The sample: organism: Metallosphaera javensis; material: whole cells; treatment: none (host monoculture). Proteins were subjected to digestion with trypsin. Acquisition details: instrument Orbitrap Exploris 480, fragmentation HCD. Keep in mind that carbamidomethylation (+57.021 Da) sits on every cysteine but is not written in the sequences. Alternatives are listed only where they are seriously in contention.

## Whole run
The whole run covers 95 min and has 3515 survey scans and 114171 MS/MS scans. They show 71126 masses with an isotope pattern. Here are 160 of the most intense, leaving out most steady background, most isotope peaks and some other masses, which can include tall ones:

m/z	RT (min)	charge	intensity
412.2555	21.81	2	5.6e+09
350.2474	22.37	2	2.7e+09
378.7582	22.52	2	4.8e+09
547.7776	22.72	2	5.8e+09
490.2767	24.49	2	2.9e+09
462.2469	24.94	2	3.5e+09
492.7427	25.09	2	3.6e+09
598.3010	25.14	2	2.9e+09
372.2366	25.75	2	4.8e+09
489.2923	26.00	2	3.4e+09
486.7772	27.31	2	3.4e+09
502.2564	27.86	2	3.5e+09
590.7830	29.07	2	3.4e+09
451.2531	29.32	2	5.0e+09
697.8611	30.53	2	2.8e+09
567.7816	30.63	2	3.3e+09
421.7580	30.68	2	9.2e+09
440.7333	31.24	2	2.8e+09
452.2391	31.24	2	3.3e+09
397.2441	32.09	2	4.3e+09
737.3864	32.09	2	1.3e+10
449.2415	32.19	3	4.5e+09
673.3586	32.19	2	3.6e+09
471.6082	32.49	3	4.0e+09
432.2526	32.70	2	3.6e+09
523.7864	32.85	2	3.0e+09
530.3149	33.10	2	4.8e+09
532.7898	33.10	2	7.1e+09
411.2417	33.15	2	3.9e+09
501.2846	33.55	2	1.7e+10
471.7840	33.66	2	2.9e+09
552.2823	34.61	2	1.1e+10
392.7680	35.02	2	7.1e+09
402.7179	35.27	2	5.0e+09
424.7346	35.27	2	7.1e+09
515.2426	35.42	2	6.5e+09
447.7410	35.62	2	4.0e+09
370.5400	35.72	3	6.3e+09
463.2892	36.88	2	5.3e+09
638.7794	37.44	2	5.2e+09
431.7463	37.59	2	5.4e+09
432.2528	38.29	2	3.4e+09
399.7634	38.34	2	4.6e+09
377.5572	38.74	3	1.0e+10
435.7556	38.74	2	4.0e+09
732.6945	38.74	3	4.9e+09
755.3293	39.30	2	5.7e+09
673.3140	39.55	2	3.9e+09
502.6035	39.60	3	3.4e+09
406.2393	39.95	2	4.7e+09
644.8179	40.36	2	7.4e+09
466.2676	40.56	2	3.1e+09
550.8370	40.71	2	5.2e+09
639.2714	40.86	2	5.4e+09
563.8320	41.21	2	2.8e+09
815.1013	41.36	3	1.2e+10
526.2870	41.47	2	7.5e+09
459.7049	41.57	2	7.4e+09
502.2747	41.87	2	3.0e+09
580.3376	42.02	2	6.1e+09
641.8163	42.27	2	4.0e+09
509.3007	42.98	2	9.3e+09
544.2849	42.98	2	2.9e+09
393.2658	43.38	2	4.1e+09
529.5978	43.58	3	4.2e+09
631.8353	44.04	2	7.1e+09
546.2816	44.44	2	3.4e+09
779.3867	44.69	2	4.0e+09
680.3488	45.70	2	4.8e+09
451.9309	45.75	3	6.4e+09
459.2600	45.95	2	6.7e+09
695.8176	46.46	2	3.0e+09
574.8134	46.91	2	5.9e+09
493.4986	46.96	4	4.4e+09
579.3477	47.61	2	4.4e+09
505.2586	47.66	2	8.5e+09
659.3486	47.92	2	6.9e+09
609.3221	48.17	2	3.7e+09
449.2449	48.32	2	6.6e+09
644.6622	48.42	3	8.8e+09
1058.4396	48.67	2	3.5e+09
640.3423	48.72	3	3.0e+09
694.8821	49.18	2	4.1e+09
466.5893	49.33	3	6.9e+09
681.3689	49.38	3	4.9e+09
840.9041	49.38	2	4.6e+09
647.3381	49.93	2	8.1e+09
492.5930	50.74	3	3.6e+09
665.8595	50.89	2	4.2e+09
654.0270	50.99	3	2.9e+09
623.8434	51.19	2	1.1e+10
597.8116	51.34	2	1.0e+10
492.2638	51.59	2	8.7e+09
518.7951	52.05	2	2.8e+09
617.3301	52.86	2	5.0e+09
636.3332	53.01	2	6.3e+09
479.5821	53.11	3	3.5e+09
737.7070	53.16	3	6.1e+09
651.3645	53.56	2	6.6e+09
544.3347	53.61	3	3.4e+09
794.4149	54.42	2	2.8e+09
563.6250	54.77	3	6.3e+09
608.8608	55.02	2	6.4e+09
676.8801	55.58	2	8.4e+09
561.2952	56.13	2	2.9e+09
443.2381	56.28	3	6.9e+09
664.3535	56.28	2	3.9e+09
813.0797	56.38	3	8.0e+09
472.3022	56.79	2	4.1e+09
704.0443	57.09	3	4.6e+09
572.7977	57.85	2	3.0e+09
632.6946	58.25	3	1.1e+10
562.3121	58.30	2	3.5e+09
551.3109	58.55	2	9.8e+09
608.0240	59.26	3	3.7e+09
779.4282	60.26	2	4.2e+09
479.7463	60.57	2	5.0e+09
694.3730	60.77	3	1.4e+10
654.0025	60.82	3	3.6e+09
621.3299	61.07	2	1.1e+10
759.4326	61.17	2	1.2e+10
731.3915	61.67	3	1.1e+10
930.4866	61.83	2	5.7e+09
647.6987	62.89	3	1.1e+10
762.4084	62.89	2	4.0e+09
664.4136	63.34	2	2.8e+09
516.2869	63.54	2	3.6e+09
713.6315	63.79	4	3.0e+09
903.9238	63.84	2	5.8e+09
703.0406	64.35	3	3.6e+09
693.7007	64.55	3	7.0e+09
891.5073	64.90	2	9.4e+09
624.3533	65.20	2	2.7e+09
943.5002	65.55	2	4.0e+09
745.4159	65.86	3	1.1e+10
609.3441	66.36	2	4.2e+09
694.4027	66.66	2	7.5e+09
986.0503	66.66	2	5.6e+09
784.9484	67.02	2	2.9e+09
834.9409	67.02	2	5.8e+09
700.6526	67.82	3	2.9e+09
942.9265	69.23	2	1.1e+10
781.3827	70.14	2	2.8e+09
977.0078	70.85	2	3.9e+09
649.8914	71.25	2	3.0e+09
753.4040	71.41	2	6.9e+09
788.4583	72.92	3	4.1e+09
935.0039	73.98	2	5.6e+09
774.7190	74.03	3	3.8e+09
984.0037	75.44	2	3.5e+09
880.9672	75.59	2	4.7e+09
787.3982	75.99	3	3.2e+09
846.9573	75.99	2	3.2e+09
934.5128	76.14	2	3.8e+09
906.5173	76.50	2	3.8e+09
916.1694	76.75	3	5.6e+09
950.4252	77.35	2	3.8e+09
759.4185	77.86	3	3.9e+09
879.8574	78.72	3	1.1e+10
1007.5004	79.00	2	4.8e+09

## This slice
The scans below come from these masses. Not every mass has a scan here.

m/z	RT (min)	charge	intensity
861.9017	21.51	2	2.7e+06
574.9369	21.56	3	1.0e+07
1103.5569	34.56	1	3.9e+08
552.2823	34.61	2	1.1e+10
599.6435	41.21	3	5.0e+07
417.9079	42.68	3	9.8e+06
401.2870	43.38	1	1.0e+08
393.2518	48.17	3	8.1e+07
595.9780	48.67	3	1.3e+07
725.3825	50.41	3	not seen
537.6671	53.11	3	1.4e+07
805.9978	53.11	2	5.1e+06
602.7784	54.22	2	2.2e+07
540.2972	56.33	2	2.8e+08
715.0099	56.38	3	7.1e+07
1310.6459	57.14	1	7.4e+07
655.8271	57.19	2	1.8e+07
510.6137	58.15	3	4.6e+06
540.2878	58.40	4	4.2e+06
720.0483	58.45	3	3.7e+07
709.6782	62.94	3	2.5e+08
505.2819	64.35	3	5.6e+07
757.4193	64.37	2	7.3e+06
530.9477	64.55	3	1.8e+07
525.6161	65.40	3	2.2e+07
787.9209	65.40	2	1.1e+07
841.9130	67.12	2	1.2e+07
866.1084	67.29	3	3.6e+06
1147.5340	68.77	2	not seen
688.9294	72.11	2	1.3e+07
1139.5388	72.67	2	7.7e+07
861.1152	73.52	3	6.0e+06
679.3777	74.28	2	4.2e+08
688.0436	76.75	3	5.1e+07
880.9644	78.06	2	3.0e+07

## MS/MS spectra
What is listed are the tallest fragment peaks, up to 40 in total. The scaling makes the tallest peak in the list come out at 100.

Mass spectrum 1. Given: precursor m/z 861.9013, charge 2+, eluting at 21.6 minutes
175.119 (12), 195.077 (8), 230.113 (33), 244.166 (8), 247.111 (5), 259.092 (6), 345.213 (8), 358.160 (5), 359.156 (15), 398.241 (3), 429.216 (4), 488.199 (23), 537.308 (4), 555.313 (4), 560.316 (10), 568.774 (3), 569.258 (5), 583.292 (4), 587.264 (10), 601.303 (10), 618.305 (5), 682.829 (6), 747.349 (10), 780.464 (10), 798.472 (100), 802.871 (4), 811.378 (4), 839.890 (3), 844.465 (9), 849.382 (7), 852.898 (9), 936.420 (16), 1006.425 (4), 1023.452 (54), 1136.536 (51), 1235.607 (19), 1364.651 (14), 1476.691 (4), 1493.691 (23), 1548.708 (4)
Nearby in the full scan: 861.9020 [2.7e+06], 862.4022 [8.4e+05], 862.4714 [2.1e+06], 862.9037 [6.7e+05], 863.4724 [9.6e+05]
Fragment assignments: no assignments
Rank 1: unidentified

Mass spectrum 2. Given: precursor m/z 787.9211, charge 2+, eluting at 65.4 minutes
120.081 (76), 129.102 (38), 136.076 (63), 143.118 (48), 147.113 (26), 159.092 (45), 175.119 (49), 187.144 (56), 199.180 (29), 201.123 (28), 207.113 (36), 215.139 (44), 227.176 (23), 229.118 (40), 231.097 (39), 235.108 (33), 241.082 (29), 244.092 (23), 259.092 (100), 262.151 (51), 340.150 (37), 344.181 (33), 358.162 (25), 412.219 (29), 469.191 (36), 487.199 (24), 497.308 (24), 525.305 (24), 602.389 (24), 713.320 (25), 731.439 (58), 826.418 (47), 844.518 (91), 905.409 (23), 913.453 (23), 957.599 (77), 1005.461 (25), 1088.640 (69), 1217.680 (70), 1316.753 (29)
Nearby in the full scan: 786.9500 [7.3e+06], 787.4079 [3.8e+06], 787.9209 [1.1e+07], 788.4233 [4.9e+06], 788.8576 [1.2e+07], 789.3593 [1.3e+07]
Fragment assignments:
| m/z | ion |
|---|---|
| 147.113 | y1 +K |
| 602.389 | y5 |
| 844.518 | y7 +IE |
| 957.599 | y8 +L |
| 1088.640 | y9 +M |
| 1217.680 | y10 +E |
| 1316.753 | y11 +V |
| 259.092 | b2 +EE |
| 358.162 | b3 +V |
| 487.199 | b4 +E |
| 129.102 | y1-H2O |
| 241.082 | b2-H2O |
| 340.150 | b3-H2O |
| 469.191 | b4-H2O |
| 713.320 | b6-H2O |
| 231.097 | a2 |
| 199.180 | LI-CO internal |
| 201.123 | EV-CO internal |
| 227.176 | LI internal |
| 229.118 | EV internal |
Rank 1: EEVEMLIEELAK[Methyl]K
Reliability: 0.65
Competing matches: EEVEMLIEE[Methyl]LAKK 0.20; another sequence or form 0.15

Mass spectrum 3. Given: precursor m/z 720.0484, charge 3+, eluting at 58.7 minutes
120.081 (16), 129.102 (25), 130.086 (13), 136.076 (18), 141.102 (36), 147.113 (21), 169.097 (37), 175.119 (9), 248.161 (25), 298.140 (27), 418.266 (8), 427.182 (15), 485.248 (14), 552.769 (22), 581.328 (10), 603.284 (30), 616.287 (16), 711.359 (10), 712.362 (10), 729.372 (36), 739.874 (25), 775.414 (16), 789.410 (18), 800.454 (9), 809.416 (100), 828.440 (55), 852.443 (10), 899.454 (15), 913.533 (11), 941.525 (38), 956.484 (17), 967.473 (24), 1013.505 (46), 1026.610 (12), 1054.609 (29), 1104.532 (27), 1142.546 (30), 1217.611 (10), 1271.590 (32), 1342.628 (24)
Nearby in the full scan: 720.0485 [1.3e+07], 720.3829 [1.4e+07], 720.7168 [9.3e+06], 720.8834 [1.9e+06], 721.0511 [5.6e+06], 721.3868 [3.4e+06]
Fragment assignments:
| m/z | ion |
|---|---|
| 147.113 | y1 +K |
| 248.161 | y2 +T |
| 418.266 | y4 +GL |
| 581.328 | y5 +Y |
| 852.443 | y8 +N[Deamidated]GV |
| 967.473 | y9 +D |
| 1104.532 | y10 +H |
| 552.769 | y10++ |
| 1217.611 | y11 +L |
| 485.248 | b4 |
| 616.287 | b5 +M |
| 729.372 | b6 +L |
| 828.440 | b7 +V |
| 941.525 | b8 +I |
| 1054.609 | b9 +L |
| 711.359 | b12++ +HDN[Deamidated] |
| 739.874 | b13++ +G |
| 789.410 | b14++ +V |
| 899.454 | b16++ +YG |
| 129.102 | y1-H2O |
| 130.086 | y1-NH3 |
| 913.533 | a8 |
| 1026.610 | a9 |
| 136.076 | Y immonium |
Rank 1: RNVDMLVILHDN[Deamidated]GVYGLTK
Reliability: 0.95

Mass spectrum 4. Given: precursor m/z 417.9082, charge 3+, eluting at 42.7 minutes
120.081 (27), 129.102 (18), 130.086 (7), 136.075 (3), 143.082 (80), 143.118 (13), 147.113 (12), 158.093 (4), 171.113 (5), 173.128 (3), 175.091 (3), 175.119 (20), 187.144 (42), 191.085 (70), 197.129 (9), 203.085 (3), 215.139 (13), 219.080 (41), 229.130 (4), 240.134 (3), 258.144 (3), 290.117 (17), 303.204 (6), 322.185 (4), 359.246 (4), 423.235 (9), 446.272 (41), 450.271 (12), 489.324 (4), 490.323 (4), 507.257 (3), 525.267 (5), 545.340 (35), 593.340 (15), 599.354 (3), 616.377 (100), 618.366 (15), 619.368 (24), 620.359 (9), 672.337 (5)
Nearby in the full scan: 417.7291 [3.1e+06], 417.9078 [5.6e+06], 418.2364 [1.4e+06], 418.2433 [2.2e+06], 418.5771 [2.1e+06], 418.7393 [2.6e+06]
Fragment assignments:
| m/z | ion |
|---|---|
| 147.113 | y1 +K |
| 303.204 | y3 +GV |
| 450.271 | y4 +F |
| 129.102 | y1-H2O |
| 130.086 | y1-NH3 |
| 525.267 | b5-NH3 |
| 672.337 | b6-NH3 |
| 158.093 | a2 |
| 120.081 | F immonium |
Rank 1: QGVKEFIFGVK
Reliability: 0.90

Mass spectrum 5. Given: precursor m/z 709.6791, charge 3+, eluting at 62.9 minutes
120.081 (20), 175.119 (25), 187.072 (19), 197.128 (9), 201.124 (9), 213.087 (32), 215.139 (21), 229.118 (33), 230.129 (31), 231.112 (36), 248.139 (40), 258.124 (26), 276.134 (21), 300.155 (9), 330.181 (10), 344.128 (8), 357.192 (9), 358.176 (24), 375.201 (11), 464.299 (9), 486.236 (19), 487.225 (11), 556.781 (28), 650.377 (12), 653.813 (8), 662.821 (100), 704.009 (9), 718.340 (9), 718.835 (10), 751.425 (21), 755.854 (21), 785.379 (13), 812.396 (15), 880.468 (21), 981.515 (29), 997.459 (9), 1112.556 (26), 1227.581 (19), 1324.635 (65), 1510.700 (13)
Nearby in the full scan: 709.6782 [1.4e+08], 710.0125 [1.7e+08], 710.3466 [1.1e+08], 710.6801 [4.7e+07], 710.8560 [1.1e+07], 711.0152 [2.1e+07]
Fragment assignments:
| m/z | ion |
|---|---|
| 175.119 | y1 +R |
| 464.299 | y3 +FK[Methyl] |
| 650.377 | y4 +W |
| 880.468 | y6 +E[Methyl]S |
| 981.515 | y7 +T |
| 1112.556 | y8 +M |
| 556.781 | y8++ |
| 1227.581 | y9 +D |
| 1324.635 | y10 +P |
| 662.821 | y10++ |
| 1510.700 | y12 +GE |
| 755.854 | y12++ |
| 812.396 | y13++ +I |
| 276.134 | b2 +QF |
| 375.201 | b3 +V |
| 653.813 | y10-H2O++ |
| 718.340 | y11-H2O++ |
| 718.835 | y11-NH3++ |
| 258.124 | b2-H2O |
| 357.192 | b3-H2O |
| 358.176 | b3-NH3 |
| 486.236 | b4-H2O |
| 785.379 | b7-H2O |
| 997.459 | b9-H2O |
| 248.139 | a2 |
| 704.009 | parent-NH3+++ |
| 187.072 | GE internal |
| 201.124 | VE-CO internal |
| 213.087 | PD internal |
| 229.118 | VE internal |
| 300.155 | EIG internal |
| 344.128 | PDM internal |
| 120.081 | F immonium |
Rank 1: QFVEIGEPDMTE[Methyl]SWFK[Methyl]R
Reliability: 0.35
Competing matches: another sequence or form 0.65

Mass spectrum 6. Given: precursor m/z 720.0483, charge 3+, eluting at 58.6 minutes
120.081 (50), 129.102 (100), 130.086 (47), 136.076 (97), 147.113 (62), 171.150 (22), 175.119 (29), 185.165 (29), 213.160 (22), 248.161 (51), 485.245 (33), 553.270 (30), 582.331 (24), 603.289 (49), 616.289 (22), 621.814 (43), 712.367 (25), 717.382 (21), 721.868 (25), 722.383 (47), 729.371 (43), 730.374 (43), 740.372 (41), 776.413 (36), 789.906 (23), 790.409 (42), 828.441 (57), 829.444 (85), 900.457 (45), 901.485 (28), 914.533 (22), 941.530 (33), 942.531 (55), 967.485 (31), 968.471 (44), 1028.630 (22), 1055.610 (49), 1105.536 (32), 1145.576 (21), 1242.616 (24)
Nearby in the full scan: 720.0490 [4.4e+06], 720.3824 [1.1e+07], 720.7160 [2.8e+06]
The same precursor as scan 3 and at about the same time. Recurring here: that scan's b4, b5, b6, b7, b8, y1 and y2.
Fragment assignments:
| m/z | ion |
|---|---|
| 147.113 | y1 +K |
| 248.161 | y2 +T |
| 485.245 | b4 |
| 616.289 | b5 +M |
| 729.371 | b6 +L |
| 828.441 | b7 +V |
| 941.530 | b8 +I |
| 129.102 | y1-H2O |
| 130.086 | y1-NH3 |
| 136.076 | Y immonium |
Rank 1: RNVDMLVILHDN[Deamidated]GVYGLTK
Reliability: 0.80
Competing matches: another sequence or form 0.20

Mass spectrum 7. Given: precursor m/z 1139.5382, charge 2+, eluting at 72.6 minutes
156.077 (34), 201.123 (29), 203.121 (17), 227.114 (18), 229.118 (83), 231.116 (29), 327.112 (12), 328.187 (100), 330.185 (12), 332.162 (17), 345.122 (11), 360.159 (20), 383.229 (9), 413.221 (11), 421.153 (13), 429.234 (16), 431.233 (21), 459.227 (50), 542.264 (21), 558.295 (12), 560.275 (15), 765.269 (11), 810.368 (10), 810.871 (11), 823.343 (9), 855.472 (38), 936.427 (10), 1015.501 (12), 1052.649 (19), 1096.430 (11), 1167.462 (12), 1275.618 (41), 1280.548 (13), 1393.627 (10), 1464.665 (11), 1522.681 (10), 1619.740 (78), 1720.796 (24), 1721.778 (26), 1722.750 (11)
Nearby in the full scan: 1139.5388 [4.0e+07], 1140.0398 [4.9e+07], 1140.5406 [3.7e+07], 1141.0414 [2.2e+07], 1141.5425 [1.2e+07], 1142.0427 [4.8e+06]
Fragment assignments:
| m/z | ion |
|---|---|
| 156.077 | y1 +H |
| 227.114 | y2 +A |
| 855.472 | y8 |
| 1015.501 | y9 +C |
| 1275.618 | y11 +PY |
| 1522.681 | y13 +SC |
| 1619.740 | y14 +P |
| 810.368 | y14++ |
| 1720.796 | y15 +T |
| 229.118 | b2 +VE |
| 328.187 | b3 +V |
| 459.227 | b4 +M |
| 558.295 | b5 +V |
| 201.123 | a2 |
| 431.233 | a4 |
| 203.121 | VM-CO internal |
| 231.116 | VM internal |
| 327.112 | PSC-H2O internal |
| 330.185 | VMV internal |
| 332.162 | MVT internal |
| 345.122 | PSC internal |
| 360.159 | EVM internal |
| 421.153 | CPY internal |
| 765.269 | PSCPYC internal |
| 810.871 | y14++ isotope |
Rank 1: VEVMVTPSCPYCPYAALLAH
Reliability: 0.99

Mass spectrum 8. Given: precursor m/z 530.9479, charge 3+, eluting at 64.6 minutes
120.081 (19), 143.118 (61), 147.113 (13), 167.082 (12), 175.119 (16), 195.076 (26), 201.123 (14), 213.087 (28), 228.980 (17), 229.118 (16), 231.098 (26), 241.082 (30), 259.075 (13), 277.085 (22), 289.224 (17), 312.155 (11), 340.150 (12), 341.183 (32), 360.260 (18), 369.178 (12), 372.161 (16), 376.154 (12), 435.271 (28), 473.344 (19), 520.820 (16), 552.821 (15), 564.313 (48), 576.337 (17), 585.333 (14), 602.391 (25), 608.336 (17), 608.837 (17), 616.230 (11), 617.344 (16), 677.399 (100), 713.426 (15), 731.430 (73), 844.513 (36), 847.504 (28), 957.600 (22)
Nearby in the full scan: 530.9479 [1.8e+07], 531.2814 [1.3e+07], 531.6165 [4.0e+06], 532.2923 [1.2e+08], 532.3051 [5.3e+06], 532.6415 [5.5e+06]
Fragment assignments:
| m/z | ion |
|---|---|
| 147.113 | y1 +K |
| 289.224 | y2 +K[Methyl] |
| 360.260 | y3 +A |
| 473.344 | y4 +L |
| 602.391 | y5 +E |
| 731.430 | y6 +E |
| 844.513 | y7 +I |
| 957.600 | y8 +L |
| 552.821 | y9++ +M[Oxidation] |
| 617.344 | y10++ +E |
| 713.426 | y6-H2O |
| 520.820 | y9-CH4SO++ |
| 608.336 | y10-H2O++ |
| 608.837 | y10-NH3++ |
| 241.082 | b2-H2O |
| 340.150 | b3-H2O |
| 616.230 | b5-H2O |
| 231.098 | a2 |
| 376.154 | VEM[Oxidation] internal |
Rank 1: EEVEM[Oxidation]LIEELAK[Methyl]K
Reliability: 0.75
Competing matches: EEVEM[Oxidation]LIEELAKK[Methyl] 0.15

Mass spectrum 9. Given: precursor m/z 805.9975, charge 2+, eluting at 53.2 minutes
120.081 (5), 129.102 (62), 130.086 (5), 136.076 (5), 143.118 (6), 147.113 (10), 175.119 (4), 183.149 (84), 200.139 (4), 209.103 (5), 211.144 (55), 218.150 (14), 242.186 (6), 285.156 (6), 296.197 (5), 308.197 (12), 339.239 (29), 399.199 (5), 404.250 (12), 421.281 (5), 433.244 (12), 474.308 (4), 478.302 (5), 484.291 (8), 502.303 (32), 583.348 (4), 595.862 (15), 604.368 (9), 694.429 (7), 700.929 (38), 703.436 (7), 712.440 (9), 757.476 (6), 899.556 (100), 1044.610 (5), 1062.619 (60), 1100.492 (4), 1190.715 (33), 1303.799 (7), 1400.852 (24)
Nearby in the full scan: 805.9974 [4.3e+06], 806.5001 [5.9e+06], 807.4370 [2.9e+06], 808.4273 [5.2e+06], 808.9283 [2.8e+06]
Fragment assignments:
| m/z | ion |
|---|---|
| 147.113 | y1 +K |
| 218.150 | y2 +A |
| 404.250 | y4 +SV |
| 604.368 | y6 +TV |
| 703.436 | y7 +V |
| 899.556 | y9 +PV |
| 1062.619 | y10 +Y |
| 1190.715 | y11 +K |
| 595.862 | y11++ |
| 1303.799 | y12 +I |
| 1400.852 | y13 +P |
| 700.929 | y13++ |
| 757.476 | y14++ +L |
| 211.144 | b2 +PL |
| 308.197 | b3 +P |
| 421.281 | b4 +I |
| 712.440 | b6 +KY |
| 129.102 | y1-H2O |
| 130.086 | y1-NH3 |
| 200.139 | y2-H2O |
| 1044.610 | y10-H2O |
| 694.429 | b6-H2O |
| 183.149 | a2 |
| 242.186 | IK internal |
| 296.197 | PVV internal |
| 339.239 | PIK internal |
| 502.303 | PIKY internal |
| 583.348 | PVVTVS internal |
| 136.076 | Y immonium |
Rank 1: PLPIKYPVVTVSVAK
Reliability: 0.99

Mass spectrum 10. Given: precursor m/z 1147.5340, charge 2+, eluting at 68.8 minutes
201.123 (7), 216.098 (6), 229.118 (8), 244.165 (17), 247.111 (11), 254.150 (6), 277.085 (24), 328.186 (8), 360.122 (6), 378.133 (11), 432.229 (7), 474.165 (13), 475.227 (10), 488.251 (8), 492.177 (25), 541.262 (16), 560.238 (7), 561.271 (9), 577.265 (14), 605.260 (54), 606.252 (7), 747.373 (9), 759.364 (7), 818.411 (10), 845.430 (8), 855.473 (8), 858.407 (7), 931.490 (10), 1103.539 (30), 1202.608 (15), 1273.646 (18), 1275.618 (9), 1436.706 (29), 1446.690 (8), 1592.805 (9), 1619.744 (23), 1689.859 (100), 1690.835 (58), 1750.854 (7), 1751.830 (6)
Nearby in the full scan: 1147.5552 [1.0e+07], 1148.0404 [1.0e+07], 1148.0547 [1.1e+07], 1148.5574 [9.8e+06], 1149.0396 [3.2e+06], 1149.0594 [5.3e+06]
Against scan 7, the neutral mass is about 15.99 Da heavier. Recurring here: scan 7's b2, b3, y8, y11 and y14. Shifted by that mass: scan 7's b4 to 475.227.
Fragment assignments:
| m/z | ion |
|---|---|
| 855.473 | y8 |
| 1275.618 | y11 +PYC |
| 1619.744 | y14 +PSC |
| 229.118 | b2 +VE |
| 328.186 | b3 +V |
| 475.227 | b4 +M[Oxidation] |
| 201.123 | a2 |
Rank 1: VEVM[Oxidation]VTPSCPYCPYAALLAH
Reliability: 0.75
Competing matches: another sequence or form 0.25

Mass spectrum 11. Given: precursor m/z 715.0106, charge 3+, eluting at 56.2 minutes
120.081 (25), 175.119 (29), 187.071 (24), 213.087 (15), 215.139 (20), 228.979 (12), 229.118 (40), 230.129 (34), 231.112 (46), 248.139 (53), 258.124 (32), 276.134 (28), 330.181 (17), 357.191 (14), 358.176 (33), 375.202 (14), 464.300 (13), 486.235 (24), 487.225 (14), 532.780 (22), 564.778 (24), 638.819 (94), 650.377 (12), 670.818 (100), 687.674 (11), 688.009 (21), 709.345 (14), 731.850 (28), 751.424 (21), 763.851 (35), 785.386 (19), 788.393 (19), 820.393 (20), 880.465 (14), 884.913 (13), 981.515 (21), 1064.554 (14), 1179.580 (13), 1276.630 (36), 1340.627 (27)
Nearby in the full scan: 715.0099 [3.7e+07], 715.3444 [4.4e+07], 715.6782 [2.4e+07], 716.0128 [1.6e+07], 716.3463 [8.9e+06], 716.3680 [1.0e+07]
Fragment assignments:
| m/z | ion |
|---|---|
| 175.119 | y1 +R |
| 464.300 | y3 +FK[Methyl] |
| 650.377 | y4 +W |
| 880.465 | y6 +E[Methyl]S |
| 981.515 | y7 +T |
| 564.778 | y8++ +M[Oxidation] |
| 1340.627 | y10 +PD |
| 670.818 | y10++ |
| 763.851 | y12++ +GE |
| 820.393 | y13++ +I |
| 884.913 | y14++ +E |
| 276.134 | b2 +QF |
| 375.202 | b3 +V |
| 1064.554 | y8-CH4SO |
| 532.780 | y8-CH4SO++ |
| 1179.580 | y9-CH4SO |
| 1276.630 | y10-CH4SO |
| 638.819 | y10-CH4SO++ |
| 731.850 | y12-CH4SO++ |
| 788.393 | y13-CH4SO++ |
| 258.124 | b2-H2O |
| 357.191 | b3-H2O |
| 358.176 | b3-NH3 |
| 486.235 | b4-H2O |
| 785.386 | b7-H2O |
| 248.139 | a2 |
| 187.071 | GE internal |
| 213.087 | PD internal |
| 229.118 | VE internal |
| 120.081 | F immonium |
Rank 1: QFVEIGEPDM[Oxidation]TE[Methyl]SWFK[Methyl]R
Reliability: 0.45
Competing matches: another sequence or form 0.55

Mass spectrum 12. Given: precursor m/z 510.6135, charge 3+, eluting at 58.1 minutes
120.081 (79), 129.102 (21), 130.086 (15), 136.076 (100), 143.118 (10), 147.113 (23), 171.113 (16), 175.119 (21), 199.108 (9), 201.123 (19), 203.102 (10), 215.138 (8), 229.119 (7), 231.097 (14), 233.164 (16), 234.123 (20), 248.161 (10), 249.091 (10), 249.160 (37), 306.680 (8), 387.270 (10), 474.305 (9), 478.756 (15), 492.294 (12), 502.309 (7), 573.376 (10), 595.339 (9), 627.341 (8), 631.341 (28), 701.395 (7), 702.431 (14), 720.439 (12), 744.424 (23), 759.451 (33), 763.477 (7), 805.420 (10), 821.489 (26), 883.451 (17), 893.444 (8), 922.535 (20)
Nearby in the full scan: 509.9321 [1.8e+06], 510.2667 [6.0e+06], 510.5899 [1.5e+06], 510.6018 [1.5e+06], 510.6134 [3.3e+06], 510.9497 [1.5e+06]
Fragment assignments:
| m/z | ion |
|---|---|
| 147.113 | y1 +K |
| 763.477 | y6 |
| 627.341 | y10++ |
| 129.102 | y1-H2O |
| 130.086 | y1-NH3 |
| 249.160 | a2 |
| 502.309 | LM[Oxidation]LK internal |
| 120.081 | F immonium |
| 136.076 | Y immonium |
Rank 1: YITELM[Oxidation]LKDFIK
Reliability: 0.90

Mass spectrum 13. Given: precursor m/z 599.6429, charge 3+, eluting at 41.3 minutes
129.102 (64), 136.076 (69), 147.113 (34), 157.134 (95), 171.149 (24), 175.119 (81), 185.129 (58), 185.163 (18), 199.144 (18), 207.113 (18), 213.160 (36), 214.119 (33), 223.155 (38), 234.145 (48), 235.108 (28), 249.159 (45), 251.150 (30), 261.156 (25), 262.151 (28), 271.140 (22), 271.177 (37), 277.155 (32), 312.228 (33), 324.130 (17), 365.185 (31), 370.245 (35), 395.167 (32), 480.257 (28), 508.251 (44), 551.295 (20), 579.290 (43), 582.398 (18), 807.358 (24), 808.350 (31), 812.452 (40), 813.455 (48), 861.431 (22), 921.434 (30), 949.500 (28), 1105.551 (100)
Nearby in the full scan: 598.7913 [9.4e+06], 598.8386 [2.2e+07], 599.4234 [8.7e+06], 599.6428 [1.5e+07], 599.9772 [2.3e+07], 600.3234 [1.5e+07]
Fragment assignments:
| m/z | ion |
|---|---|
| 147.113 | y1 +K |
| 261.156 | y2 +N |
| 861.431 | y7 |
| 1105.551 | y9 +PF |
| 185.129 | b2 +LA |
| 579.290 | b6 |
| 129.102 | y1-H2O |
| 157.134 | a2 |
| 551.295 | a6 |
| 324.130 | GEH internal |
| 395.167 | AGEH internal |
Rank 1: LAAGEHLPFTQEELNK
Reliability: 0.90

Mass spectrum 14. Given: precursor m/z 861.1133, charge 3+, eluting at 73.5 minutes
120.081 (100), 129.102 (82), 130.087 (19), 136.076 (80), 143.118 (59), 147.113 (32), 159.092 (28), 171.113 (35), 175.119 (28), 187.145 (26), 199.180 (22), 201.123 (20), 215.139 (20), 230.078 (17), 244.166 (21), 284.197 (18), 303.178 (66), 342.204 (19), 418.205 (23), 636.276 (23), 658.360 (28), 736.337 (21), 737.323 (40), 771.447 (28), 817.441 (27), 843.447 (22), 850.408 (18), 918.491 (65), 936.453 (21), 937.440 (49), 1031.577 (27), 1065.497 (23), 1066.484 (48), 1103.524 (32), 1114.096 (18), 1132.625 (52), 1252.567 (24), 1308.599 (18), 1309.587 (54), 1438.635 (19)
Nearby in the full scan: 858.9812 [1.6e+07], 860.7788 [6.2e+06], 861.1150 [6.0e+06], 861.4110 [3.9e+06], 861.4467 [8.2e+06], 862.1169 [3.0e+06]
Fragment assignments:
| m/z | ion |
|---|---|
| 147.113 | y1 +K |
| 817.441 | y8 |
| 918.491 | y9 +T |
| 1031.577 | y10 +I |
| 1132.625 | y11 +T |
| 171.113 | b2 +GL |
| 658.360 | b6 |
| 771.447 | b7 +I |
| 129.102 | y1-H2O |
| 130.087 | y1-NH3 |
| 143.118 | a2 |
| 342.204 | LID internal |
| 120.081 | F immonium |
Rank 1: GLDKMLIDSFNDVTITNDGATIVK with an M+1 precursor
Reliability: 0.90

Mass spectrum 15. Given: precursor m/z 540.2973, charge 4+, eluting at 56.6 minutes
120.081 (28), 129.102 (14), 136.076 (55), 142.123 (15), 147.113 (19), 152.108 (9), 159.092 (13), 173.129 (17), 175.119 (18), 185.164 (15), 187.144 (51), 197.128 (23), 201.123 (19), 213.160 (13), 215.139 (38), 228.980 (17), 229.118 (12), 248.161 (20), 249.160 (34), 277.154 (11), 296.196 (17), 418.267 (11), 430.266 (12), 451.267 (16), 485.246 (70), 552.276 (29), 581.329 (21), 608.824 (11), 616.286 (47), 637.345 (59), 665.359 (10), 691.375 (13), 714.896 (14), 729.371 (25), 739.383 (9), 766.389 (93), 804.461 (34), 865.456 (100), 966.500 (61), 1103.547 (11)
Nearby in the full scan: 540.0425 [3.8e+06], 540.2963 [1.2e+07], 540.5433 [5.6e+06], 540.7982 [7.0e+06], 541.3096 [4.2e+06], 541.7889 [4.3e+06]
Fragment assignments:
| m/z | ion |
|---|---|
| 147.113 | y1 +K |
| 248.161 | y2 +T |
| 418.267 | y4 +GL |
| 581.329 | y5 +Y |
| 1103.547 | y10 |
| 552.276 | y10++ |
| 608.824 | y11++ +L |
| 665.359 | y12++ +I |
| 714.896 | y13++ +V |
| 485.246 | b4 |
| 616.286 | b5 +M |
| 729.371 | b6 +L |
| 739.383 | b13++ |
| 129.102 | y1-H2O |
| 201.123 | y4-NH3++ |
| 185.164 | LV-CO internal |
| 187.144 | LT-CO internal |
| 197.128 | LT-H2O internal |
| 213.160 | LV internal |
| 215.139 | LT internal |
| 136.076 | Y immonium |
Rank 1: RNVDMLVILHDNGVYGLTK with an M+1 precursor
Reliability: 0.90

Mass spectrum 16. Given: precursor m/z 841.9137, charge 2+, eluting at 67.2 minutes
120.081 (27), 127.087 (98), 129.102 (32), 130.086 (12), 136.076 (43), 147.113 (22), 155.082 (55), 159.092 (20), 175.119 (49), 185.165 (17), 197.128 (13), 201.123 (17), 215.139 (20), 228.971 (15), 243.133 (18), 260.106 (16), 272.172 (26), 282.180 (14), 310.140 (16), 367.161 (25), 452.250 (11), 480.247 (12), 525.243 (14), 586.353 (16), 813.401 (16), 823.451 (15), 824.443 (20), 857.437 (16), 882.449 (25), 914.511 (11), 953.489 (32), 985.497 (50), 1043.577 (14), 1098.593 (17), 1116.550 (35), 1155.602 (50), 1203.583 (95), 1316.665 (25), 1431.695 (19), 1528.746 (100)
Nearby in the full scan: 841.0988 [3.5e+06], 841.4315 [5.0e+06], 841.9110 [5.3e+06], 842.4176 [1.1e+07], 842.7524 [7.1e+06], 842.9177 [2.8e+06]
Fragment assignments:
| m/z | ion |
|---|---|
| 175.119 | y1 +R |
| 882.449 | y7 |
| 953.489 | y8 +A |
| 1116.550 | y9 +Y |
| 1203.583 | y10 +S |
| 1316.665 | y11 +I |
| 1431.695 | y12 +D |
| 1528.746 | y13 +P |
| 813.401 | y14++ +P |
| 155.082 | b2 +GP |
| 367.161 | b4 +PD |
| 480.247 | b5 +I |
| 127.087 | a2 |
| 452.250 | a5 |
| 201.123 | IS internal |
| 310.140 | PPD internal |
| 120.081 | F immonium |
| 136.076 | Y immonium |
Rank 1: GPPDISYASQFLMTR
Reliability: 0.99

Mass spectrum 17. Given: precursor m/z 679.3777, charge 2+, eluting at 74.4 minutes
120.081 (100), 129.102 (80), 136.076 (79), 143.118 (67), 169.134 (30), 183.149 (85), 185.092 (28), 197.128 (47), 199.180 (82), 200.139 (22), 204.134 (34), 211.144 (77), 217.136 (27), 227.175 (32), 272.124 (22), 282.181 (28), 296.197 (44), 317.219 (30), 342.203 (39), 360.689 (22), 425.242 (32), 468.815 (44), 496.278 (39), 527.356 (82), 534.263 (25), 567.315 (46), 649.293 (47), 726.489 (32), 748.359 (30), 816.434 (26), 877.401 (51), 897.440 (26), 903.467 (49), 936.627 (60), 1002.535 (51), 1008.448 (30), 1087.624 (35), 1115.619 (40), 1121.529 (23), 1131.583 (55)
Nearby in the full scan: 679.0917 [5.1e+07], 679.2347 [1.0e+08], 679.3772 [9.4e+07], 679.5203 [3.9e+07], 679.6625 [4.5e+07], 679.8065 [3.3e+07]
Fragment assignments:
| m/z | ion |
|---|---|
| 816.434 | y6 |
| 903.467 | y7 +S |
| 1131.583 | y9 +DI |
| 227.175 | b2 +LI |
| 342.203 | b3 +D |
| 199.180 | a2 |
Rank 1: LIDISWDILNR
Reliability: 0.90

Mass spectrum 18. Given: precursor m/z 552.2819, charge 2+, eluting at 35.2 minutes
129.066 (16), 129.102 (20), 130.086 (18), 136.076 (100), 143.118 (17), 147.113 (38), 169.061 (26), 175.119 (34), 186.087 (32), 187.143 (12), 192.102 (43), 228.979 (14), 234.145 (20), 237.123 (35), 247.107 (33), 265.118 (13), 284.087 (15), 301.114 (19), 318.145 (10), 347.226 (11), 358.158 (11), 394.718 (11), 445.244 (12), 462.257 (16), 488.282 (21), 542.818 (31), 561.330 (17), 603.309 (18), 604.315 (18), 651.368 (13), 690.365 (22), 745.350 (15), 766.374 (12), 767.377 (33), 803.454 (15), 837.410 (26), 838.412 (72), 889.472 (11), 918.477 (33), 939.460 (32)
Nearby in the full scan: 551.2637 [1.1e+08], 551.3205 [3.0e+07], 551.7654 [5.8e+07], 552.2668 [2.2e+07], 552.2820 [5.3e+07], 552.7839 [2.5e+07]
Fragment assignments:
| m/z | ion |
|---|---|
| 147.113 | y1 +K |
| 234.145 | y2 +S |
| 347.226 | y3 +I |
| 462.257 | y4 +D |
| 561.330 | y5 +V |
| 690.365 | y6 +E |
| 803.454 | y7 +L |
| 918.477 | y8 +D |
| 186.087 | b2 +GQ |
| 301.114 | b3 +D |
| 129.102 | y1-H2O |
| 130.086 | y1-NH3 |
| 169.061 | b2-NH3 |
| 284.087 | b3-NH3 |
Rank 1: GQDLEVDISK
Reliability: 0.99
Further peaks fit a co-eluting peptide: YTAYDALER, charge 2, m/z 551.26; its peaks: y1 175.119, b2 265.118, y4 488.282, y5 603.309, y6 766.374, y7 837.410

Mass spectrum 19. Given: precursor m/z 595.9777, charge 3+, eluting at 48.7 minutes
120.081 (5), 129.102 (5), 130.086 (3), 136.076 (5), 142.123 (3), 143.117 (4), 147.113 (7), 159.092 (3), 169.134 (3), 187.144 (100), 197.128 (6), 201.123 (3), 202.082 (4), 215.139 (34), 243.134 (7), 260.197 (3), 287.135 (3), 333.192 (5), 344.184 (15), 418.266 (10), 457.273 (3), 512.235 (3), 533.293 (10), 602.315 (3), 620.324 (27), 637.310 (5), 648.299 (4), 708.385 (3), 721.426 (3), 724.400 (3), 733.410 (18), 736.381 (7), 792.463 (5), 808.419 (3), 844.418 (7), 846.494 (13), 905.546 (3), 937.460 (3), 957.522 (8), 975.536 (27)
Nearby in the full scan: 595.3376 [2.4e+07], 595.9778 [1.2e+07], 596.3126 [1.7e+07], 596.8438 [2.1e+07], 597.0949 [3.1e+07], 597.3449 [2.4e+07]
Fragment assignments:
| m/z | ion |
|---|---|
| 147.113 | y1 +K |
| 808.419 | y8 |
| 937.460 | y9 +E |
| 637.310 | b5 |
| 736.381 | b6 +V |
| 129.102 | y1-H2O |
| 130.086 | y1-NH3 |
| 201.123 | y2-NH3 |
| 120.081 | b2-NH3++ |
| 708.385 | a6 |
| 136.076 | Y immonium |
Rank 1: RVSYMVIEGEYALGAK
Reliability: 0.90

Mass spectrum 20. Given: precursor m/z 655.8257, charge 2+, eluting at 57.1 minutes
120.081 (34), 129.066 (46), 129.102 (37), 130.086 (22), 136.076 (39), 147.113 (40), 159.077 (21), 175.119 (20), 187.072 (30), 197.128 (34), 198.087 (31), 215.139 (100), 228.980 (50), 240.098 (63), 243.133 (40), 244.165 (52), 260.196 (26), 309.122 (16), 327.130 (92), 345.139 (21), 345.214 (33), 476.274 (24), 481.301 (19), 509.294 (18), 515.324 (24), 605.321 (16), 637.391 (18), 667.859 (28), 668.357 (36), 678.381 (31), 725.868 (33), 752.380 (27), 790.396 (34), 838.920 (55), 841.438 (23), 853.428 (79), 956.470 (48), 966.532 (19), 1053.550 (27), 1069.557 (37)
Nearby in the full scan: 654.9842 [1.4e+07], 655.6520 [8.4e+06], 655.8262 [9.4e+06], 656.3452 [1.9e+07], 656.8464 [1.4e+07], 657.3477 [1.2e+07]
Fragment assignments:
| m/z | ion |
|---|---|
| 147.113 | y1 +K |
| 260.196 | y2 +I |
| 476.274 | y4 +SE |
| 605.321 | y5 +E |
| 752.380 | y6 +F |
| 853.428 | y7 +T |
| 966.532 | y8 +I |
| 1053.550 | y9 +S |
| 345.139 | b3 +[Acetyl]-SQS |
| 129.102 | y1-H2O |
| 130.086 | y1-NH3 |
| 240.098 | b2-H2O |
| 327.130 | b3-H2O |
| 120.081 | F immonium |
Rank 1: [Acetyl]-SQSITFESEIK
Reliability: 0.99
Further peaks fit a co-eluting peptide: ELLDYYGITPK, charge 2, m/z 656.34; its peaks: b2 243.133, y2 244.165, y3 345.214, y5 515.324, y6 678.381, y8 956.470, y9 1069.557

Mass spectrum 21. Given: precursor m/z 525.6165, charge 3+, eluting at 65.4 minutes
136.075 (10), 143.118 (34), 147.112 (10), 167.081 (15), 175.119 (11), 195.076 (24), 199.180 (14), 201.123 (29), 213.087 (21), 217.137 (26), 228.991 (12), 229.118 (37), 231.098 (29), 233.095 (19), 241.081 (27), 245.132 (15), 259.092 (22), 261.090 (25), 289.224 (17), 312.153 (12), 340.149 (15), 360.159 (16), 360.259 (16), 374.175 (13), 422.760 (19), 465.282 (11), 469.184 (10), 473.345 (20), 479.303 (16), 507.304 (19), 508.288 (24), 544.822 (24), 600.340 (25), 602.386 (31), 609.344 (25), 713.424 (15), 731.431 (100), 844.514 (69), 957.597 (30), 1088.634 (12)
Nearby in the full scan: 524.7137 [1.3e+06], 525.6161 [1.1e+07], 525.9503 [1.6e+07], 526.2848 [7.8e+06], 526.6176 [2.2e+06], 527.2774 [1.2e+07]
Fragment assignments:
| m/z | ion |
|---|---|
| 147.112 | y1 +K |
| 289.224 | y2 +K[Methyl] |
| 360.259 | y3 +A |
| 473.345 | y4 +L |
| 602.386 | y5 +E |
| 731.431 | y6 +E |
| 844.514 | y7 +I |
| 422.760 | y7++ |
| 957.597 | y8 +L |
| 479.303 | y8++ |
| 1088.634 | y9 +M |
| 544.822 | y9++ |
| 609.344 | y10++ +E |
| 259.092 | b2 +EE |
| 713.424 | y6-H2O |
| 600.340 | y10-H2O++ |
| 241.081 | b2-H2O |
| 340.149 | b3-H2O |
| 231.098 | a2 |
| 201.123 | EV-CO internal |
| 217.137 | ML-CO internal |
| 229.118 | EV internal |
| 233.095 | EM-CO internal |
| 245.132 | ML internal |
| 261.090 | EM internal |
| 360.159 | VEM internal |
| 374.175 | EML internal |
Rank 1: EEVEMLIEELAK[Methyl]K
Reliability: 0.85
Competing matches: another sequence or form 0.15

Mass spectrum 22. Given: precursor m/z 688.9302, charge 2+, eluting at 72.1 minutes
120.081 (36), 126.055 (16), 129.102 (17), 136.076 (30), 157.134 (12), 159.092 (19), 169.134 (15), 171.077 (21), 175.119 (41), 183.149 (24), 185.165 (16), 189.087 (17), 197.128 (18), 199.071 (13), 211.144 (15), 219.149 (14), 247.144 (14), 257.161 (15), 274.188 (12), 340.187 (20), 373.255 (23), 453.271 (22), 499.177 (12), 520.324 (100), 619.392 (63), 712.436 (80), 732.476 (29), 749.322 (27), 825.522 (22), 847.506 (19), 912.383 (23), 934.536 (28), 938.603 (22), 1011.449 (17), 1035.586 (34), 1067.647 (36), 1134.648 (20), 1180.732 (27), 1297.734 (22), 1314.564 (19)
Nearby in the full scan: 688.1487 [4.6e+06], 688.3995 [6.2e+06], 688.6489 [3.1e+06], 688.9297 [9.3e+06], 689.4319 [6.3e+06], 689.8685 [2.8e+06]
Fragment assignments:
| m/z | ion |
|---|---|
| 175.119 | y1 +R |
| 712.436 | y6 |
| 825.522 | y7 +I |
| 938.603 | y8 +L |
| 1067.647 | y9 +E |
| 1180.732 | y10 +I |
| 197.128 | b2 +VP |
| 169.134 | a2 |
| 340.187 | PIE internal |
| 453.271 | PIEL internal |
Rank 1: VPIELIPVEVIR
Reliability: 0.95

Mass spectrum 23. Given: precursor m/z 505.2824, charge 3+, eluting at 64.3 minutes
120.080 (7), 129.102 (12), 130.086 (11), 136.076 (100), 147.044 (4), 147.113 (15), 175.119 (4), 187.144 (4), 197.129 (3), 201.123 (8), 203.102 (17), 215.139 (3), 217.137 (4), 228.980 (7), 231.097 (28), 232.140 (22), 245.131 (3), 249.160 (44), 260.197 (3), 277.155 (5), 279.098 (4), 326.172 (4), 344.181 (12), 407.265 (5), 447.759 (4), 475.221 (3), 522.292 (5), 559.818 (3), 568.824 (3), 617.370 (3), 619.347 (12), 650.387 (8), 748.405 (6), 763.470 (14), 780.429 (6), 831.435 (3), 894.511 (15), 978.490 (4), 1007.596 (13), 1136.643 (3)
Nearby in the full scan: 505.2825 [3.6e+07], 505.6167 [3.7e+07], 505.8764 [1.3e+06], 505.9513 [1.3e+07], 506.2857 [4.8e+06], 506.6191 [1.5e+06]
Relative to scan 12, this peptide measures about 15.99 Da lighter. Recurring here: that scan's y1 and y6. Shifted by that mass, divided by the ion's charge: that scan's y10++ to 619.347.
Fragment assignments:
| m/z | ion |
|---|---|
| 147.113 | y1 +K |
| 260.197 | y2 +I |
| 407.265 | y3 +F |
| 522.292 | y4 +D |
| 650.387 | y5 +K |
| 763.470 | y6 +L |
| 894.511 | y7 +M |
| 447.759 | y7++ |
| 1007.596 | y8 +L |
| 1136.643 | y9 +E |
| 568.824 | y9++ |
| 619.347 | y10++ +T |
| 277.155 | b2 +YI |
| 129.102 | y1-H2O |
| 130.086 | y1-NH3 |
| 559.818 | y9-H2O++ |
| 249.160 | a2 |
| 187.144 | IT-CO internal |
| 197.129 | IT-H2O internal |
| 203.102 | TE-CO internal |
| 215.139 | IT internal |
| 217.137 | LM-CO internal |
| 231.097 | TE internal |
| 245.131 | LM internal |
| 326.172 | ITE-H2O internal |
| 344.181 | ITE internal |
| 475.221 | TELM internal |
| 120.080 | F immonium |
| 136.076 | Y immonium |
Rank 1: YITELMLKDFIK
Reliability: 0.99

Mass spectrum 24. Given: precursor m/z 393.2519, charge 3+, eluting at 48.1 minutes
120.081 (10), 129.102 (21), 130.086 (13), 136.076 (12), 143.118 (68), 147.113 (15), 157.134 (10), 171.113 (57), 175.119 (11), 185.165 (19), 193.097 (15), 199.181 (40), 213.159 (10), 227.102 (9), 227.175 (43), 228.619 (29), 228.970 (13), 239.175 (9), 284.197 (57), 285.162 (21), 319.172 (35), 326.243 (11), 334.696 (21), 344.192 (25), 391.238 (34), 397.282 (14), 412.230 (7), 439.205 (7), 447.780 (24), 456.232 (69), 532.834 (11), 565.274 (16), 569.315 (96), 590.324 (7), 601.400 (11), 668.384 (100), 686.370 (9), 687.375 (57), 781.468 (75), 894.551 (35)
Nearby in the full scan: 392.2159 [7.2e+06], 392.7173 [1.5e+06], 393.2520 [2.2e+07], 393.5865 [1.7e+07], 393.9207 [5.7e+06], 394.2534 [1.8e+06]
Fragment assignments:
| m/z | ion |
|---|---|
| 175.119 | y1 +R |
| 319.172 | y3 +GS |
| 456.232 | y4 +H |
| 228.619 | y4++ |
| 569.315 | y5 +L |
| 285.162 | y5++ |
| 668.384 | y6 +V |
| 334.696 | y6++ |
| 781.468 | y7 +L |
| 391.238 | y7++ |
| 894.551 | y8 +L |
| 447.780 | y8++ |
| 532.834 | y10++ +GI |
| 171.113 | b2 +IG |
| 284.197 | b3 +I |
| 397.282 | b4 +L |
| 439.205 | y4-NH3 |
| 143.118 | a2 |
| 185.165 | LV-CO internal |
| 199.181 | IL-CO internal |
| 213.159 | LV internal |
| 227.175 | IL internal |
| 326.243 | LLV internal |
Rank 1: IGILLVLHGSR
Reliability: 0.99

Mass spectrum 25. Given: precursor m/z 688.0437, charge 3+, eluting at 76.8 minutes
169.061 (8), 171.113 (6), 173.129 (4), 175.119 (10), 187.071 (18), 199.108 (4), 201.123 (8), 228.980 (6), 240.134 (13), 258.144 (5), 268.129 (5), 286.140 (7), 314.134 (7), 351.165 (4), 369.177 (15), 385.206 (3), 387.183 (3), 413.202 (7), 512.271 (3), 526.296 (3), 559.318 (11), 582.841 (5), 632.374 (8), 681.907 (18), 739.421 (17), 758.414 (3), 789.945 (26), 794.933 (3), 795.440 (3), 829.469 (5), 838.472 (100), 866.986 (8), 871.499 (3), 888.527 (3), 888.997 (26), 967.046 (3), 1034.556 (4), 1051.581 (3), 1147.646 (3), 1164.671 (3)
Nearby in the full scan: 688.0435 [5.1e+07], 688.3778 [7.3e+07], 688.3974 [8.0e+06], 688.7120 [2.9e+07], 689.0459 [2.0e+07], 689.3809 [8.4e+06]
Fragment assignments:
| m/z | ion |
|---|---|
| 175.119 | y1 +R |
| 888.527 | y7 |
| 1051.581 | y8 +Y |
| 526.296 | y8++ |
| 1164.671 | y9 +L |
| 582.841 | y9++ |
| 632.374 | y10++ +V |
| 681.907 | y11++ +V |
| 739.421 | y12++ +D |
| 789.945 | y13++ +T |
| 838.472 | y14++ +P |
| 888.997 | y15++ +T |
| 967.046 | y17++ +GV |
| 187.071 | b2 +EG |
| 286.140 | b3 +V |
| 387.183 | b4 +T |
| 758.414 | y6-NH3 |
| 871.499 | y7-NH3 |
| 1034.556 | y8-NH3 |
| 1147.646 | y9-NH3 |
| 829.469 | y14-H2O++ |
| 169.061 | b2-H2O |
| 268.129 | b3-H2O |
| 369.177 | b4-H2O |
| 258.144 | a3 |
| 171.113 | TP-CO internal |
| 173.129 | VT-CO internal |
| 199.108 | TP internal |
| 201.123 | VT internal |
| 314.134 | PTD internal |
| 413.202 | PTDV internal |
| 512.271 | PTDVV internal |
Rank 1: EGVTPTDVVLYITETLRR
Reliability: 0.99

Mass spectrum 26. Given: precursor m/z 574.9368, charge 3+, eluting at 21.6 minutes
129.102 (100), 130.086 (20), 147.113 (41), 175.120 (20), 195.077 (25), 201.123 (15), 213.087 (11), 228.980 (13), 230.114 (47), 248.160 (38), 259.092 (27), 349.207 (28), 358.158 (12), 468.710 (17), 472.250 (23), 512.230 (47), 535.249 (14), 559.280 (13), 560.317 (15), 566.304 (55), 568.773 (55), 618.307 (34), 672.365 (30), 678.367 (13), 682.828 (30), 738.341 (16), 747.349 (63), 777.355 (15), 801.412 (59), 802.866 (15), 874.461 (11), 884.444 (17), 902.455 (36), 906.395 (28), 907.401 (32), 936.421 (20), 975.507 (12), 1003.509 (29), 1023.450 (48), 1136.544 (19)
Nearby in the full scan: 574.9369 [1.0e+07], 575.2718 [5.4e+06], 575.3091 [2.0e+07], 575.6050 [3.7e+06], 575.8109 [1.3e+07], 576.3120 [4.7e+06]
Fragment assignments: no assignments
Rank 1: no reliable match

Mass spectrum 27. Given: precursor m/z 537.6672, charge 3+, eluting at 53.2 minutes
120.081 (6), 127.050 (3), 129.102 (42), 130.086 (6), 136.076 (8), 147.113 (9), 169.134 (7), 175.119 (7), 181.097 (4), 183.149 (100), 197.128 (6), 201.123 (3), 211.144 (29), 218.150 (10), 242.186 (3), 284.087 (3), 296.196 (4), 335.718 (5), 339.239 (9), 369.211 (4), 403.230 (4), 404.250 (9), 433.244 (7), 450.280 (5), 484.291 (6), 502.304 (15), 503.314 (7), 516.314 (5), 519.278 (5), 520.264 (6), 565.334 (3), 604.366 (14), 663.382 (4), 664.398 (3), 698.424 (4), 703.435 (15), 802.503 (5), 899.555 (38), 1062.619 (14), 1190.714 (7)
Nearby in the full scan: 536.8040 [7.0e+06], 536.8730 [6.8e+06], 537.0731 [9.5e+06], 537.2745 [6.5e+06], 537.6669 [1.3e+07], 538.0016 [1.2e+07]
Same neutral mass as scan 9, in a different charge state and at about the same time. Shared peaks include scan 9's y1, y2, y4, y6, y7, y9, y10 and y11.
Fragment assignments:
| m/z | ion |
|---|---|
| 147.113 | y1 +K |
| 218.150 | y2 +A |
| 404.250 | y4 +SV |
| 503.314 | y5 +V |
| 604.366 | y6 +T |
| 703.435 | y7 +V |
| 802.503 | y8 +V |
| 899.555 | y9 +P |
| 450.280 | y9++ |
| 1062.619 | y10 +Y |
| 1190.714 | y11 +K |
| 211.144 | b2 +PL |
| 129.102 | y1-H2O |
| 130.086 | y1-NH3 |
| 201.123 | y2-NH3 |
| 183.149 | a2 |
| 169.134 | PV-CO internal |
| 197.128 | PV internal |
| 242.186 | IK internal |
| 296.196 | PVV internal |
| 339.239 | PIK internal |
| 502.304 | PIKY internal |
| 698.424 | PIKYPV internal |
| 136.076 | Y immonium |
Rank 1: PLPIKYPVVTVSVAK
Reliability: 0.99

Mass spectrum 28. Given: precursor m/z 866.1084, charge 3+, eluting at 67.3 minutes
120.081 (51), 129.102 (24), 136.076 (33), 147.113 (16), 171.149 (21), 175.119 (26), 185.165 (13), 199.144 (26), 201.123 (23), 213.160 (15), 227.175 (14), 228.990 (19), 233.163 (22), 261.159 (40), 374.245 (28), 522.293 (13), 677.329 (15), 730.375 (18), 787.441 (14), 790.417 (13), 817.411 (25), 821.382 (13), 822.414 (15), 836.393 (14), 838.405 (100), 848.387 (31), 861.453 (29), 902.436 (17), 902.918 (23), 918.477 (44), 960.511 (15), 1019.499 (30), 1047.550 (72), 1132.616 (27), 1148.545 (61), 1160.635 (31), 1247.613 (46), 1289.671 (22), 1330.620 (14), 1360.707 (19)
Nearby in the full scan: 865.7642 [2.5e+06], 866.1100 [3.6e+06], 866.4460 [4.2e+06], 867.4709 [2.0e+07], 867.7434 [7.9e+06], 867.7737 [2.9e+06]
Fragment assignments:
| m/z | ion |
|---|---|
| 147.113 | y1 +K |
| 918.477 | y9 |
| 1132.616 | y11 +TI |
| 787.441 | b7 |
| 129.102 | y1-H2O |
| 120.081 | F immonium |
Rank 1: GLDKM[Oxidation]LIDSFNDVTITNDGATIVK
Reliability: 0.60
Competing matches: another sequence or form 0.40

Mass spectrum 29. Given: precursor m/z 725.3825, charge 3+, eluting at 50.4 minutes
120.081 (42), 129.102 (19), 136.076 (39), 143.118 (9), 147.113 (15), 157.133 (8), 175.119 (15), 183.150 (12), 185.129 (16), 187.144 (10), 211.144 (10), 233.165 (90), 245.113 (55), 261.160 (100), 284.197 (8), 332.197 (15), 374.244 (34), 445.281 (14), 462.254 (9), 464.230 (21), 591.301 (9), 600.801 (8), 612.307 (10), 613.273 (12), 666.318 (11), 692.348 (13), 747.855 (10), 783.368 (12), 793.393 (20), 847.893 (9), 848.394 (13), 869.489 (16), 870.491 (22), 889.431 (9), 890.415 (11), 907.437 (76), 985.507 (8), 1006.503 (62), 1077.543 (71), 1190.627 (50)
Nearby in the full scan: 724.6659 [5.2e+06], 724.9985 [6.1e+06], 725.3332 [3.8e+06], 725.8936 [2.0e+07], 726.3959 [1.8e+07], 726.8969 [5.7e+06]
Fragment assignments: no assignments
Rank 1: no reliable match

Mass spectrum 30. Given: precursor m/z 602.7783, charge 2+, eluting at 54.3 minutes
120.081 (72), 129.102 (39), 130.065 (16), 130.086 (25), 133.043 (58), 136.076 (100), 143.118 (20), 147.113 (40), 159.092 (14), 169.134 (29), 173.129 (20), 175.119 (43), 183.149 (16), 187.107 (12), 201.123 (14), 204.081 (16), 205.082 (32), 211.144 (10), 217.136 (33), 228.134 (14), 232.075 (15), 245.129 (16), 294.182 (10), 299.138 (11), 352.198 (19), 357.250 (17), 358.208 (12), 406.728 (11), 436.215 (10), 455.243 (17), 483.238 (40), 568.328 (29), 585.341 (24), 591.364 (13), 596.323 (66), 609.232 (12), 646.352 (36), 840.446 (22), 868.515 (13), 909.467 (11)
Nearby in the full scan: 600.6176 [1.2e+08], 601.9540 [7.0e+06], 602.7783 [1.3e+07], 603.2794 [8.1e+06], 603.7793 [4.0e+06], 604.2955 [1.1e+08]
Fragment assignments:
| m/z | ion |
|---|---|
| 205.082 | y2 +AD |
| 609.232 | y5 +PFC |
| 245.129 | b2 +LM |
| 483.238 | b4 +TH |
| 596.323 | b5 +L |
| 840.446 | b7 +PF |
| 217.136 | a2 |
| 455.243 | a4 |
| 568.328 | a5 |
| 352.198 | THL internal |
| 120.081 | F immonium |
| 133.043 | C(cam) immonium |
Rank 1: LMTHLPFCAD
Reliability: 0.99

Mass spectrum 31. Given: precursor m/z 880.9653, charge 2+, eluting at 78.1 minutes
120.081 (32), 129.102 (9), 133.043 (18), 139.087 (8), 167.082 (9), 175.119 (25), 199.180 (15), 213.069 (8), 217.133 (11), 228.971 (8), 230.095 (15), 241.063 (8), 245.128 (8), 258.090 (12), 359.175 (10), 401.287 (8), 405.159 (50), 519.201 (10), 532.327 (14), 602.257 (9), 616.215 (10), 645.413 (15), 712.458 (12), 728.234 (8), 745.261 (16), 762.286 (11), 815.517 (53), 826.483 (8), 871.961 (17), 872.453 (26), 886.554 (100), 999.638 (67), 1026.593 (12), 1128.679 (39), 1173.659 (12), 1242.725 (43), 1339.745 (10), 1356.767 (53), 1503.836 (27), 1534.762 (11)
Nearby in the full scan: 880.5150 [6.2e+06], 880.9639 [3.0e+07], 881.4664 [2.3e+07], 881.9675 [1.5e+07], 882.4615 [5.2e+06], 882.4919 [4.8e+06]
Fragment assignments:
| m/z | ion |
|---|---|
| 175.119 | y1 +R |
| 401.287 | y3 +LL |
| 532.327 | y4 +M |
| 645.413 | y5 +I |
| 815.517 | y7 +GL |
| 886.554 | y8 +A |
| 999.638 | y9 +I |
| 1128.679 | y10 +E |
| 1242.725 | y11 +N |
| 1356.767 | y12 +N |
| 1503.836 | y13 +F |
| 258.090 | b2 +CP |
| 405.159 | b3 +F |
| 519.201 | b4 +N |
| 762.286 | b6 +NE |
| 1339.745 | y12-NH3 |
| 616.215 | b5-NH3 |
| 745.261 | b6-NH3 |
| 133.043 | a1 |
| 230.095 | a2 |
| 871.961 | parent-H2O++ |
| 872.453 | parent-NH3++ |
| 217.133 | PF-CO internal |
| 245.128 | PF internal |
| 602.257 | PFNNE internal |
| 120.081 | F immonium |
Rank 1: CPFNNEIAGLIMLLR
Reliability: 0.99

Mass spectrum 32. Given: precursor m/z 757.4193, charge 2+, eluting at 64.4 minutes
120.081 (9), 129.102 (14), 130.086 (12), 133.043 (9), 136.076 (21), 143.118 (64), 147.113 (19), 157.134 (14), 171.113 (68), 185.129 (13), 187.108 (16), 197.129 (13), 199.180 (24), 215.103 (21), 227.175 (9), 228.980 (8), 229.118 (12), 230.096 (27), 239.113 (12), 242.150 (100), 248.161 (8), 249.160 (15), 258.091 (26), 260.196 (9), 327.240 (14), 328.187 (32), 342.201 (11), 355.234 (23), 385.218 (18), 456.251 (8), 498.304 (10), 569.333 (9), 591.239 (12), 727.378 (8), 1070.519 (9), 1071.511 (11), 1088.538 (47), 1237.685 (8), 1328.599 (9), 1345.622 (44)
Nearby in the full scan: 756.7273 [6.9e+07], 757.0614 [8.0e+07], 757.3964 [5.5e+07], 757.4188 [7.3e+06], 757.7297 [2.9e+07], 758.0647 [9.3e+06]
Fragment assignments:
| m/z | ion |
|---|---|
| 147.113 | y1 +K |
| 260.196 | y2 +I |
| 1237.685 | y10 |
| 129.102 | y1-H2O |
| 130.086 | y1-NH3 |
| 249.160 | a2 |
| 120.081 | F immonium |
| 136.076 | Y immonium |
Rank 1: YITELMLKDFIK
Reliability: 0.90
Further peaks fit a co-eluting peptide: GLALIDVLQPCPTYNDIHTK, charge 3, m/z 756.73; its peaks: b2 171.113, b3 242.150, y2 248.161, b4 355.234, y3 385.218, y4 498.304, y6 727.378, y9 1088.538, y11 1345.622

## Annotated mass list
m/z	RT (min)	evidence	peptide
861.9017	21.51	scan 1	unassigned
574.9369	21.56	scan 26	unassigned
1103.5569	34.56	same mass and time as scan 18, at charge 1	GQDLEVDISK
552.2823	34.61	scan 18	GQDLEVDISK
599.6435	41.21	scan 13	LAAGEHLPFTQEELNK
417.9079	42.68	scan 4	QGVKEFIFGVK
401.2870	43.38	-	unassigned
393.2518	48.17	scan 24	IGILLVLHGSR
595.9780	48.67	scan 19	RVSYMVIEGEYALGAK
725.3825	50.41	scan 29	unassigned
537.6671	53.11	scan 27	PLPIKYPVVTVSVAK
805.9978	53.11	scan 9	PLPIKYPVVTVSVAK
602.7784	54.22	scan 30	LMTHLPFCAD
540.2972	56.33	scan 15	RNVDMLVILHDNGVYGLTK with an M+1 precursor
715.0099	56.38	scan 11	QFVEIGEPDM[Oxidation]TE[Methyl]SWFK[Methyl]R (only a guess)
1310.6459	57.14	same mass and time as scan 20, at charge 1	[Acetyl]-SQSITFESEIK
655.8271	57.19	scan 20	[Acetyl]-SQSITFESEIK
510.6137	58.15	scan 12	YITELM[Oxidation]LKDFIK
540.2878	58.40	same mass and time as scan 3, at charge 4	RNVDMLVILHDN[Deamidated]GVYGLTK
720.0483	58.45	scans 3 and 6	RNVDMLVILHDN[Deamidated]GVYGLTK
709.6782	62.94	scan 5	QFVEIGEPDMTE[Methyl]SWFK[Methyl]R (only a guess)
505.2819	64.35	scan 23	YITELMLKDFIK
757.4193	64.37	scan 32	YITELMLKDFIK
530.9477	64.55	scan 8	EEVEM[Oxidation]LIEELAK[Methyl]K (site uncertain)
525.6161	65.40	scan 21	EEVEMLIEELAK[Methyl]K
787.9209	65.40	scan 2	EEVEMLIEELAK[Methyl]K (site uncertain)
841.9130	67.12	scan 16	GPPDISYASQFLMTR
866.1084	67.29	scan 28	GLDKM[Oxidation]LIDSFNDVTITNDGATIVK (uncertain)
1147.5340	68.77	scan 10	VEVM[Oxidation]VTPSCPYCPYAALLAH (uncertain)
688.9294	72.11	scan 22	VPIELIPVEVIR
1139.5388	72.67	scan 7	VEVMVTPSCPYCPYAALLAH
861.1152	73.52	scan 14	GLDKMLIDSFNDVTITNDGATIVK with an M+1 precursor
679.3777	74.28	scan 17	LIDISWDILNR
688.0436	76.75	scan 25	EGVTPTDVVLYITETLRR
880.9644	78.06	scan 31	CPFNNEIAGLIMLLR